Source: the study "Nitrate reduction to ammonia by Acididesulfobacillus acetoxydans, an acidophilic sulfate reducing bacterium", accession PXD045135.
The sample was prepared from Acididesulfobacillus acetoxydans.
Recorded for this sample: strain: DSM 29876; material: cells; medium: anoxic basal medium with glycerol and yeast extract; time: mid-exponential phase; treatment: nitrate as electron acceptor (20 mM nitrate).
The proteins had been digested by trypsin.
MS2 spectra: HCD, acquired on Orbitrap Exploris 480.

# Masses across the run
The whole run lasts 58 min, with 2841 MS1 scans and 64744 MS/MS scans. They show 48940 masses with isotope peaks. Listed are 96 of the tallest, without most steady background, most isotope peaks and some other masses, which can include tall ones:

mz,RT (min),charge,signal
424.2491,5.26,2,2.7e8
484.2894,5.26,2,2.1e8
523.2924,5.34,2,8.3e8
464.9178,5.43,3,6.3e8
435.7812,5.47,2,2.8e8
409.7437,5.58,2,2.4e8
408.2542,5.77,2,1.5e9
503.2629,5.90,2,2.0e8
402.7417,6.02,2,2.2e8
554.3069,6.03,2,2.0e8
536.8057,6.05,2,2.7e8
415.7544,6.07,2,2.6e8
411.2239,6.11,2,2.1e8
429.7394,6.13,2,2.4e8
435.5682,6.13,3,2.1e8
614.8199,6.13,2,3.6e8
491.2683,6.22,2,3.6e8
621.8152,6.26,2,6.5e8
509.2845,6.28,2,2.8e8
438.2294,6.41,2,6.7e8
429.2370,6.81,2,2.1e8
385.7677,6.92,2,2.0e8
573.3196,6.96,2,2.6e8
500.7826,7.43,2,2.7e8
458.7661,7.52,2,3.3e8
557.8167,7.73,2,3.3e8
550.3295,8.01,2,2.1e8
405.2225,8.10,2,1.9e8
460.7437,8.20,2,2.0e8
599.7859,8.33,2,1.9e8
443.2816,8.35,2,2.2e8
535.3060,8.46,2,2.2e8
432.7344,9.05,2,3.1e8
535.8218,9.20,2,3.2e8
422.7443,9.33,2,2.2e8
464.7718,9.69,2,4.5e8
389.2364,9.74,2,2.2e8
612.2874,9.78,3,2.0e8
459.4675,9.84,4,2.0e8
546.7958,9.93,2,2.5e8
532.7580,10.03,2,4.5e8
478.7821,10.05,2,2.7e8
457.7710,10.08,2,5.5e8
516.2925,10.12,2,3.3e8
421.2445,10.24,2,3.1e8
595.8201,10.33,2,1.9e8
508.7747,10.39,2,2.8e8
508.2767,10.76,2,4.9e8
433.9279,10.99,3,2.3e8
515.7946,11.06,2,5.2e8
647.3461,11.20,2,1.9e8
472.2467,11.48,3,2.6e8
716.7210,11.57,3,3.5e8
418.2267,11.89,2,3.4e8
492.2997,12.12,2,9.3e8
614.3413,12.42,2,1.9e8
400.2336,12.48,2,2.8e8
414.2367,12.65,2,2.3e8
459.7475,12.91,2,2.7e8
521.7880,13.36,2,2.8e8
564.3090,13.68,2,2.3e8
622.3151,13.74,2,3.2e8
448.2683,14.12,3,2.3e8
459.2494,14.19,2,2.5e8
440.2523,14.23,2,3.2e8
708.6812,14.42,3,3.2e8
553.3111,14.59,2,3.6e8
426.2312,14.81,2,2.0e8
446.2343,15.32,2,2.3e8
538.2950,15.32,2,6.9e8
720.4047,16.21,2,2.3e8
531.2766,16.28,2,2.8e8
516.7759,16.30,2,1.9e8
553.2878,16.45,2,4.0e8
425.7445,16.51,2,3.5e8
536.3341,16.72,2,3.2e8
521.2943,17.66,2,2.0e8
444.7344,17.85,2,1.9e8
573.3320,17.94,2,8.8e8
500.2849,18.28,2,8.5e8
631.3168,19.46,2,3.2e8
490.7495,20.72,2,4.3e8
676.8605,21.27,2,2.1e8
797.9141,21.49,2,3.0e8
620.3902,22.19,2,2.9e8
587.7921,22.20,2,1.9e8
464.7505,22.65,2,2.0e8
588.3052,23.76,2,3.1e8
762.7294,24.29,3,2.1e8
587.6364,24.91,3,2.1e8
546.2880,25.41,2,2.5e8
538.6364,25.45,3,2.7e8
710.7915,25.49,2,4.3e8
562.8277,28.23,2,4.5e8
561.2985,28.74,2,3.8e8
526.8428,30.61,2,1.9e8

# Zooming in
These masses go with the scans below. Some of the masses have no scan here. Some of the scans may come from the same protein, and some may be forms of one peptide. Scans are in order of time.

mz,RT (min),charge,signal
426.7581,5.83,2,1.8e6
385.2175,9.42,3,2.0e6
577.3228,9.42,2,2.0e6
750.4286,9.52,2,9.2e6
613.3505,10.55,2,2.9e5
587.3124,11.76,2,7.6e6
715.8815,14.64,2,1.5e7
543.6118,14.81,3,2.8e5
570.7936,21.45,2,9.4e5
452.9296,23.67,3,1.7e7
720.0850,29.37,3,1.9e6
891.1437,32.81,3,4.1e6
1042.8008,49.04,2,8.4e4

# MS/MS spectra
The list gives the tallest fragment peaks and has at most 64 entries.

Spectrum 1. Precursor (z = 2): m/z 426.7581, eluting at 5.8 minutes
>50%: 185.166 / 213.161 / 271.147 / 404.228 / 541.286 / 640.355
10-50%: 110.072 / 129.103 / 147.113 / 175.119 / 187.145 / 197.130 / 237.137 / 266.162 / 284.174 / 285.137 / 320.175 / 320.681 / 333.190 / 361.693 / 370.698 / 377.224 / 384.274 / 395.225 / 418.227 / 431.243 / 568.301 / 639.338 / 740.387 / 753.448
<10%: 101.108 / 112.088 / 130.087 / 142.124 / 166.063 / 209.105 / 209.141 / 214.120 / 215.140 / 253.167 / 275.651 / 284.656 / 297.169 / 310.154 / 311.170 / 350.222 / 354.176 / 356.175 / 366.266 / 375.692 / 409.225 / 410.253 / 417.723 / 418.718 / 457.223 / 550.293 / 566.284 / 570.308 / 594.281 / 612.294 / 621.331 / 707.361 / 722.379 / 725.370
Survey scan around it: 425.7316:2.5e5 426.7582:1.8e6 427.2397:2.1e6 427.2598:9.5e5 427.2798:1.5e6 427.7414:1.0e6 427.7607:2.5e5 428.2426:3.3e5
Candidates, best first:
1. VLVHAGTR (99%)
Fragment matches: {"y1 +R": 175.119, "y3 +GT": 333.190, "y4 +A": 404.228, "y5 +H": 541.286, "y5++": 271.147, "y6 +V": 640.355, "y6++": 320.681, "y7 +L": 753.448, "y7++": 377.224, "b2 +VL": 213.161, "a2": 185.166, "internal HA": 209.105, "internal VH-CO": 209.141, "internal VH": 237.137, "internal LVH": 350.222, "imm(H)": 110.072, "imm(R-NH3)": 112.088}

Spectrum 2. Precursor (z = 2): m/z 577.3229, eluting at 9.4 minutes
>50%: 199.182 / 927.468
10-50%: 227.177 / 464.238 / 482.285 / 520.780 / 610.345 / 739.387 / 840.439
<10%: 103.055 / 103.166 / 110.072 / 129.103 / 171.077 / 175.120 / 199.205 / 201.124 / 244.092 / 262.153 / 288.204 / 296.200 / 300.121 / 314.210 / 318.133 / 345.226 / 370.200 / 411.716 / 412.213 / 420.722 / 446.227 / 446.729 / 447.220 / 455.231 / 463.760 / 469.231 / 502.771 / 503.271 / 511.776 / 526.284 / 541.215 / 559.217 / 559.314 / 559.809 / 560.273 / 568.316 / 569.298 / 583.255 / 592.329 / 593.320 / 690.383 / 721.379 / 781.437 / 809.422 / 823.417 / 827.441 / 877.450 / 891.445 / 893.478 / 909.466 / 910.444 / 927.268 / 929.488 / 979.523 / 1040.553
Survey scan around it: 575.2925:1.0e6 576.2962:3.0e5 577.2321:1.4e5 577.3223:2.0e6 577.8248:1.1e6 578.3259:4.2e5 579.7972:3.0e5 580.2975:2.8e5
Candidates, best first:
1. LLSTEQHGLR (99%)
Fragment matches: {"y1 +R": 175.120, "y2 +L": 288.204, "y3 +G": 345.226, "y4 +H": 482.285, "y5 +Q": 610.345, "y6 +E": 739.387, "y6++": 370.200, "y7 +T": 840.439, "y7++": 420.722, "y8 +S": 927.468, "y8++": 464.238, "y9 +L": 1040.553, "y9++": 520.780, "b2 +LL": 227.177, "b3 +S": 314.210, "b7": 809.422, "b9 +GL": 979.523, "y5-NH3": 593.320, "y6-H2O": 721.379, "y7-NH3": 823.417, "y7-H2O++": 411.716, "y7-NH3++": 412.213, "y8-H2O": 909.466, "y8-NH3": 910.444, "y8-H2O++": 455.231, "y9-H2O++": 511.776, "b3-H2O": 296.200, "a2": 199.182, "precursor-H2O++": 568.316, "internal LS": 201.124, "internal STE-H2O": 300.121, "internal STE": 318.133, "imm(H)": 110.072}

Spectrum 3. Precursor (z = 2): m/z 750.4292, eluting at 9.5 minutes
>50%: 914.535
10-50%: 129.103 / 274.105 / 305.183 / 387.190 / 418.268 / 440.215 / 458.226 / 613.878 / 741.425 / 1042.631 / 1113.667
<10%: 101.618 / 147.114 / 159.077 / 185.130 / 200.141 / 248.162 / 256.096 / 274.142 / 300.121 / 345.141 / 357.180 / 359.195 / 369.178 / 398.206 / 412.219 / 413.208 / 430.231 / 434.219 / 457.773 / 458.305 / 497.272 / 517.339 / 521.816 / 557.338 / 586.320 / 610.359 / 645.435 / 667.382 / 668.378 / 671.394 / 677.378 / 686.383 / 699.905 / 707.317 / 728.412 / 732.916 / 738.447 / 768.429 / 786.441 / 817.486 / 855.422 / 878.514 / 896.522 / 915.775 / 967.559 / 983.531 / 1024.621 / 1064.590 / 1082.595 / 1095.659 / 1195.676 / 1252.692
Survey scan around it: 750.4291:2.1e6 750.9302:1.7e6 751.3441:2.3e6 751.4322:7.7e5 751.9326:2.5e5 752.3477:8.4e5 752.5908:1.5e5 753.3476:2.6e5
Candidates, best first:
1. TGDLAKPGDKVLGTK (99%)
Fragment matches: {"y1 +K": 147.114, "y2 +T": 248.162, "y3 +G": 305.183, "y4 +L": 418.268, "y5 +V": 517.339, "y6 +K": 645.435, "y8 +GD": 817.486, "y9 +P": 914.535, "y9++": 457.773, "y10 +K": 1042.631, "y10++": 521.816, "y11 +A": 1113.667, "y11++": 557.338, "y12++ +L": 613.878, "y13++ +D": 671.394, "y14++ +G": 699.905, "b2 +TG": 159.077, "b3 +D": 274.105, "b4 +L": 387.190, "b5 +A": 458.226, "b6 +K": 586.320, "b9 +PGD": 855.422, "b10 +K": 983.531, "b11 +V": 1082.595, "b12 +L": 1195.676, "b13 +G": 1252.692, "b14++ +T": 677.378, "y1-H2O": 129.103, "y9-H2O": 896.522, "y10-H2O": 1024.621, "y11-H2O": 1095.659, "b3-H2O": 256.096, "b4-H2O": 369.178, "b5-H2O": 440.215, "b11-H2O": 1064.590, "b14-H2O++": 668.378, "a4": 359.195, "a5": 430.231, "precursor-H2O++": 741.425, "internal LA": 185.130, "internal AK": 200.141, "internal GDLA": 357.180, "internal KPGD": 398.206, "internal PGDKV": 497.272, "internal PGDKVL": 610.359}

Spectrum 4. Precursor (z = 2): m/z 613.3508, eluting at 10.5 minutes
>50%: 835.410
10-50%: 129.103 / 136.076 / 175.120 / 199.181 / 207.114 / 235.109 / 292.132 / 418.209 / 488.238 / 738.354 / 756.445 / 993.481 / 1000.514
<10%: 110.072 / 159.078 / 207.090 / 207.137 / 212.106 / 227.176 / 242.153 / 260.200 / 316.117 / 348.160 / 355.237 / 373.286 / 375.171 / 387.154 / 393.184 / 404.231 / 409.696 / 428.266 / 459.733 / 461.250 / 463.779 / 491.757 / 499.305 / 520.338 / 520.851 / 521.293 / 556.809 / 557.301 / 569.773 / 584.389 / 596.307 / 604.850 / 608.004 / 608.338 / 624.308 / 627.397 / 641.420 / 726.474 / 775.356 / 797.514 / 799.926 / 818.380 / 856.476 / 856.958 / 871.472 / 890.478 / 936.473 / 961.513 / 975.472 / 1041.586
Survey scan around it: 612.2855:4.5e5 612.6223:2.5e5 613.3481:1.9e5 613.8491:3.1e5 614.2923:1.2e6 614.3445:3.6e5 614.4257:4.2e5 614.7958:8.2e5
Candidates, best first:
1. LADEAVKAPGVR (90%)
Fragment matches: {"y1 +R": 175.120, "y4 +PGV": 428.266, "y5 +A": 499.305, "y6 +K": 627.397, "y7 +V": 726.474, "y8 +A": 797.514, "y9++ +E": 463.779, "y10 +D": 1041.586, "y10++": 521.293, "y11++ +A": 556.809, "precursor-NH3++": 604.850}
Probably mixed in: AYGTPNYGTQR, 2+, precursor 614.29. Ions: b2 235.109, b3 292.132, b4 393.184, y3 404.231, y4 461.250, y6 738.354, y7 835.410, y9 993.481

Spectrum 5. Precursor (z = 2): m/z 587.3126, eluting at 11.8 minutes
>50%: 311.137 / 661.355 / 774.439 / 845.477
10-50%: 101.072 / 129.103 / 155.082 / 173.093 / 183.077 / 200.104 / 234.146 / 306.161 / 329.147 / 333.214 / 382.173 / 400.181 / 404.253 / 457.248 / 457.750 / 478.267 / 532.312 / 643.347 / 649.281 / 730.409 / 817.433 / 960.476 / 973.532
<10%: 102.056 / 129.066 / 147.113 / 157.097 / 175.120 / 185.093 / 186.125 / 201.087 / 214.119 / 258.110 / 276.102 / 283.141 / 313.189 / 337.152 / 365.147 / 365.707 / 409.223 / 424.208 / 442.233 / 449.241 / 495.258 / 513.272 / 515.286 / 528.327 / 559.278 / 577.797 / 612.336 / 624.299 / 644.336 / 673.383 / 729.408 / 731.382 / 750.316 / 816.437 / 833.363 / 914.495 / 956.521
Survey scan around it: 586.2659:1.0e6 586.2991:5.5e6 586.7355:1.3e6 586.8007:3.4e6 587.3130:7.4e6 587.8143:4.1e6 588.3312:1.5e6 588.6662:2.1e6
Candidates, best first:
1. EAQAIEQAVSK (99%)
Fragment matches: {"y1 +K": 147.113, "y2 +S": 234.146, "y3 +V": 333.214, "y4 +A": 404.253, "y5 +Q": 532.312, "y6 +E": 661.355, "y7 +I": 774.439, "y8 +A": 845.477, "y9 +Q": 973.532, "b2 +EA": 201.087, "b3 +Q": 329.147, "b4 +A": 400.181, "b5 +I": 513.272, "y1-H2O": 129.103, "y5-NH3": 515.286, "y6-H2O": 643.347, "y9-H2O++": 478.267, "b2-H2O": 183.077, "b3-H2O": 311.137, "b4-H2O": 382.173, "b5-H2O": 495.258, "b6-H2O": 624.299, "a1": 102.056, "a2": 173.093, "internal AQ": 200.104, "internal EQ": 258.110, "internal QAI": 313.189, "internal QAIE": 442.233, "imm(Q)": 101.072}

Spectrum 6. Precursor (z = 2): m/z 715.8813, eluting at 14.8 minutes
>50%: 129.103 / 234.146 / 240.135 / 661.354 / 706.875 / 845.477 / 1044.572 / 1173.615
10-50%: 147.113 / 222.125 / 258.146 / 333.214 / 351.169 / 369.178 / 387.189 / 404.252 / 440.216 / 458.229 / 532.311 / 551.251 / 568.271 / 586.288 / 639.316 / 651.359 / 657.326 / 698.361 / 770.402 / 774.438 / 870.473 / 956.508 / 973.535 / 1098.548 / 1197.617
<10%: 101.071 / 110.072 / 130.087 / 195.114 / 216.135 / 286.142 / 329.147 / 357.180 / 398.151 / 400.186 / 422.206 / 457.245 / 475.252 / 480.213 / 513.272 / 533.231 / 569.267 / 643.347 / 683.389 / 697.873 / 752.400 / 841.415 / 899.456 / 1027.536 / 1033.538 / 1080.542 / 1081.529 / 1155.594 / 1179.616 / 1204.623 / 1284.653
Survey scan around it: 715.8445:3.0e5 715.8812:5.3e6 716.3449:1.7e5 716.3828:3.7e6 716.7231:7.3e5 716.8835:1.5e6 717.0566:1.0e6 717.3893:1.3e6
Compared with scan 5, the neutral mass is about 257.14 Da heavier. Shared peaks include scan 5's y2, y3, y4, y5, y6, y7, y8 and y9. Moved by the same mass: that scan's b2 to 458.229 (b4 here), b3 to 586.288 (b5 here), b4 to 657.326 (b6 here), b5 to 770.402 (b7 here).
Candidates, best first:
1. EKEAQAIEQAVSK (99%)
Fragment matches: {"y1 +K": 147.113, "y2 +S": 234.146, "y3 +V": 333.214, "y4 +A": 404.252, "y5 +Q": 532.311, "y6 +E": 661.354, "y7 +I": 774.438, "y8 +A": 845.477, "y9 +Q": 973.535, "y10 +A": 1044.572, "y11 +E": 1173.615, "y12++ +K": 651.359, "b2 +EK": 258.146, "b3 +E": 387.189, "b4 +A": 458.229, "b5 +Q": 586.288, "b6 +A": 657.326, "b7 +I": 770.402, "b8 +E": 899.456, "b10 +QA": 1098.548, "b11 +V": 1197.617, "b12 +S": 1284.653, "y1-H2O": 129.103, "y1-NH3": 130.087, "y2-H2O": 216.135, "y6-H2O": 643.347, "y9-NH3": 956.508, "b2-H2O": 240.135, "b3-H2O": 369.178, "b4-H2O": 440.216, "b5-H2O": 568.271, "b6-H2O": 639.316, "b7-H2O": 752.400, "b10-H2O": 1080.542, "b10-NH3": 1081.529, "precursor-H2O++": 706.875, "internal EAQ": 329.147, "internal EAQA": 400.186, "internal KEAQ": 457.245, "imm(Q)": 101.071}

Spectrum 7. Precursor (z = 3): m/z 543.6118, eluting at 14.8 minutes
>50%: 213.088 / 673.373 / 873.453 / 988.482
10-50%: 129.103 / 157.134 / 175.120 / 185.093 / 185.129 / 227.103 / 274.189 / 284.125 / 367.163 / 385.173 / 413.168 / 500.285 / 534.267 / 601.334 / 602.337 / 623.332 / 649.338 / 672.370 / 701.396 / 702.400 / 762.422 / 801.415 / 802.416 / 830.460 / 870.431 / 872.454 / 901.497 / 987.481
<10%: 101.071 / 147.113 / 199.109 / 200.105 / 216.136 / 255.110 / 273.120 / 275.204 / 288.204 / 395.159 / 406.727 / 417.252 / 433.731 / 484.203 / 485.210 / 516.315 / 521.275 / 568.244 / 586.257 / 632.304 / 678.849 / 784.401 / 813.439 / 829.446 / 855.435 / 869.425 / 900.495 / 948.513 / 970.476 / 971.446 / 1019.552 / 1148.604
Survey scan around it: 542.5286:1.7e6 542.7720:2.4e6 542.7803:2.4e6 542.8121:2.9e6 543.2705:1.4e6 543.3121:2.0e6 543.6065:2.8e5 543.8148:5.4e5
Candidates, best first: no reliable match

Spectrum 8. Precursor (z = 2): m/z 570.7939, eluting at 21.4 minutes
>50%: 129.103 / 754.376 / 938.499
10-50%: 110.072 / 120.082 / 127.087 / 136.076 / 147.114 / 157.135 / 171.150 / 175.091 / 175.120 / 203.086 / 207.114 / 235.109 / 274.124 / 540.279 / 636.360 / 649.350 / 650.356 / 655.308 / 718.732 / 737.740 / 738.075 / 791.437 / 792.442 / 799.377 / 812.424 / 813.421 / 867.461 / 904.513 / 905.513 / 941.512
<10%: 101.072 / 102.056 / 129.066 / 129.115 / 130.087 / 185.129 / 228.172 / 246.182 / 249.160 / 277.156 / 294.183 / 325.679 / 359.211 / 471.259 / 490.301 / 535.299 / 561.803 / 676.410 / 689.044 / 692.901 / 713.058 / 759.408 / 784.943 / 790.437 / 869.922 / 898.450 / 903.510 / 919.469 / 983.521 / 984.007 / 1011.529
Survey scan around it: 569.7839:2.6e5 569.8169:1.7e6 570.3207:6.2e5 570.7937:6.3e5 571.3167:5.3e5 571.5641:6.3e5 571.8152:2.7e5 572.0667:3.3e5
Candidates, best first:
1. AMAIVDYTTR (99%)
Fragment matches: {"y1 +R": 175.120, "y4 +YTT": 540.279, "y5 +D": 655.308, "y6 +V": 754.376, "y7 +I": 867.461, "y8 +A": 938.499, "b2 +AM": 203.086, "b3 +A": 274.124, "a2": 175.091, "imm(R)": 129.115, "imm(Y)": 136.076}

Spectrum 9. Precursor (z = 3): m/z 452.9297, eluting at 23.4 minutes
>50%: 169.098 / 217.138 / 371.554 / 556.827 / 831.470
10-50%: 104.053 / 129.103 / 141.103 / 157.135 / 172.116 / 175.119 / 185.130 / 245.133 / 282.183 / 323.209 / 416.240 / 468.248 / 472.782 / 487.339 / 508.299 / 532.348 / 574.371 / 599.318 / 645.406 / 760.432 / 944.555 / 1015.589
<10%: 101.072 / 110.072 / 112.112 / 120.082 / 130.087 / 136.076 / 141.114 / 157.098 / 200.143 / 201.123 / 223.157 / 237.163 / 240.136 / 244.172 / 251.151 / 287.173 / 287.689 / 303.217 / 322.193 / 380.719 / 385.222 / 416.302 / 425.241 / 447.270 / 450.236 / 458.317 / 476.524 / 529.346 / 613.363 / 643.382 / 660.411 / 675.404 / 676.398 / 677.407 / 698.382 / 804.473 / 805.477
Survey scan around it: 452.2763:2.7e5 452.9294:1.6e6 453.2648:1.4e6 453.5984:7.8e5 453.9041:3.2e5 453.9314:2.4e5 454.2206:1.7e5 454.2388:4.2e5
Candidates, best first:
1. MLPALADASALKR (99%)
Fragment matches: {"y1 +R": 175.119, "y2 +K": 303.217, "y3 +L": 416.302, "y4 +A": 487.339, "y4++": 244.172, "y5 +S": 574.371, "y5++": 287.689, "y6 +A": 645.406, "y6++": 323.209, "y7 +D": 760.432, "y7++": 380.719, "y8 +A": 831.470, "y8++": 416.240, "y9 +L": 944.555, "y9++": 472.782, "y10 +A": 1015.589, "y10++": 508.299, "y11++ +P": 556.827, "y11+++": 371.554, "y12++ +L": 613.363, "b2 +ML": 245.133, "y3-NH3++": 200.143, "a2": 217.138, "internal PA-CO": 141.103, "internal AL-CO": 157.135, "internal PA": 169.098, "internal AL": 185.130, "internal LPA": 282.183, "internal PALAD": 468.248, "imm(M)": 104.053}

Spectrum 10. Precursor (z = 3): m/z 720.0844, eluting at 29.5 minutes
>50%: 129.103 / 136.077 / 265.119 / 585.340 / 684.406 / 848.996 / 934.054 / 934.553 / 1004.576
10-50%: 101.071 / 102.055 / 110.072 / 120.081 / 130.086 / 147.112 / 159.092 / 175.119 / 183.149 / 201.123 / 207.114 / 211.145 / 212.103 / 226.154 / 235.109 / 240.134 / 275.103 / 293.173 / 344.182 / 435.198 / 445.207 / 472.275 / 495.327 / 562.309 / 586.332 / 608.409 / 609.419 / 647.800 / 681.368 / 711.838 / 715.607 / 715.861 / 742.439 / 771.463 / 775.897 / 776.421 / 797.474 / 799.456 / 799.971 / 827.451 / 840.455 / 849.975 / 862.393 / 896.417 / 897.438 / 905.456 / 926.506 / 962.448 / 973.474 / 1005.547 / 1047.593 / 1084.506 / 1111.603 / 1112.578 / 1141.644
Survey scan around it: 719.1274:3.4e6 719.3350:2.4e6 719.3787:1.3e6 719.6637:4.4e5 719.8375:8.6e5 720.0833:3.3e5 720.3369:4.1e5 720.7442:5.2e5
Candidates, best first:
1. PKVAVLPGDGIGQEIVPEAIR (90%)
Fragment matches: {"y1 +R": 175.119, "y5": 585.340, "y5++": 293.173, "y6 +V": 684.406, "y7 +I": 797.474, "y10 +GQE": 1111.603, "y15++": 775.897, "b2 +PK": 226.154, "b5 +VAV": 495.327, "b6 +L": 608.409, "b10": 934.553, "b14++": 681.368, "b17-NH3++": 827.451, "imm(Q)": 101.071, "imm(E)": 102.055}

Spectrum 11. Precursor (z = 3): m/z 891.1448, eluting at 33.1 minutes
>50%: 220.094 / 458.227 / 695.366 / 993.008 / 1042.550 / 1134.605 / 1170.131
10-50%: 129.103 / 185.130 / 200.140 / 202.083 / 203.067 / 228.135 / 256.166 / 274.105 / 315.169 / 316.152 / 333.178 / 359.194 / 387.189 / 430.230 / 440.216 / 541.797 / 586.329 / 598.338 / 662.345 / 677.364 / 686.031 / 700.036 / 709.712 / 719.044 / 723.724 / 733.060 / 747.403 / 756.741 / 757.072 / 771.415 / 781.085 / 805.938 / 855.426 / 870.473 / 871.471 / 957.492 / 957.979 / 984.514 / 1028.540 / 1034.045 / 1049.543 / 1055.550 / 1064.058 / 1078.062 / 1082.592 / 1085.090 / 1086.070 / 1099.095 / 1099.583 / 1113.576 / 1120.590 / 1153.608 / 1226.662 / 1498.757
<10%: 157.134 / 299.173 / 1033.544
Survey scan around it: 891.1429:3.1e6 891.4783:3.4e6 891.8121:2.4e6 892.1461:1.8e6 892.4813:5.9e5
Compared with scan 3, the neutral mass is about 1171.57 Da heavier. Recurring here: that scan's b3, b4, b5, b6, b9, b11 and b14++.
Candidates, best first:
1. TGDLAKPGDKVLGTKEMGDAVLAALNS (99%)
Fragment matches: {"y2 +NS": 220.094, "y3 +L": 333.178, "b3 +TGD": 274.105, "b4 +L": 387.189, "b5 +A": 458.227, "b6 +K": 586.329, "b9 +PGD": 855.426, "b11 +KV": 1082.592, "b11++": 541.797, "b12++ +L": 598.338, "b14++ +GT": 677.364, "b16++ +KE": 805.938, "b17++ +M": 871.471, "b19++ +GD": 957.492, "b20++ +A": 993.008, "b21++ +V": 1042.550, "b22++ +L": 1099.095, "b23++ +A": 1134.605, "b24++ +A": 1170.131, "b25++ +L": 1226.662, "y2-H2O": 202.083, "y2-NH3": 203.067, "y3-H2O": 315.169, "y3-NH3": 316.152, "b5-H2O": 440.216, "b21-H2O++": 1033.544, "b21-NH3++": 1034.045, "a4": 359.194, "a5": 430.230, "internal LA-CO": 157.134, "internal LA": 185.130, "internal AK": 200.140, "internal LN": 228.135, "internal LAA": 256.166, "internal ALN": 299.173}

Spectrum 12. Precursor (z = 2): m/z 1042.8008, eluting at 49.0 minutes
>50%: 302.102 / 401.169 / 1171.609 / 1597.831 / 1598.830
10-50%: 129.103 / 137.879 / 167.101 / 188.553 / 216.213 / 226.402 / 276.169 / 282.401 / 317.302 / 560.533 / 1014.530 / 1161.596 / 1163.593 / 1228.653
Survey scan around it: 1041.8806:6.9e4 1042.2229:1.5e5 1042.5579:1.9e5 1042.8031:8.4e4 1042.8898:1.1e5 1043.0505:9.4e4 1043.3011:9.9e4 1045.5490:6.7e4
Candidates, best first: unassigned

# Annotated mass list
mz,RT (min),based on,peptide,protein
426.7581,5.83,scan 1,VLVHAGTR,Biotin carboxylase (A0A8S0WGD9)
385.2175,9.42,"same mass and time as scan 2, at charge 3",LLSTEQHGLR,hrcA
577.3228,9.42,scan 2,LLSTEQHGLR,hrcA
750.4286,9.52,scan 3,TGDLAKPGDKVLGTK,leuB
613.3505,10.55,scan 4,LADEAVKAPGVR,Biotin carboxylase (A0A8S0WGD9)
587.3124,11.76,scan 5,EAQAIEQAVSK,leuB
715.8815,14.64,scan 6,EKEAQAIEQAVSK,leuB
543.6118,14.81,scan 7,unknown,-
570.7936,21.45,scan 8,AMAIVDYTTR,hrcA
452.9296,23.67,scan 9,MLPALADASALKR,leuB
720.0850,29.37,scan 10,PKVAVLPGDGIGQEIVPEAIR,leuB
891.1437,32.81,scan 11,TGDLAKPGDKVLGTKEMGDAVLAALNS,leuB
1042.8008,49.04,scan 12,unknown,-

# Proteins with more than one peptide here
- Scans 1 and 4: 2 peptides of Biotin carboxylase (DEACI_2481, A0A8S0WGD9). These scans cover residues 44-55 and 385-392 of its 504 residues.
- Scans 2 and 8: 2 peptides of Heat-inducible transcription repressor HrcA (hrcA, A0A8S0WKH8). These scans cover residues 270-279 and 324-333 of its 345 residues.
- Scans 3, 5, 6, 9, 10 and 11: 6 peptides of 3-isopropylmalate dehydrogenase (leuB, A0A8S0W8A3). These scans cover residues 2-22, 110-122, 308-320 and 328-354 of its 354 residues.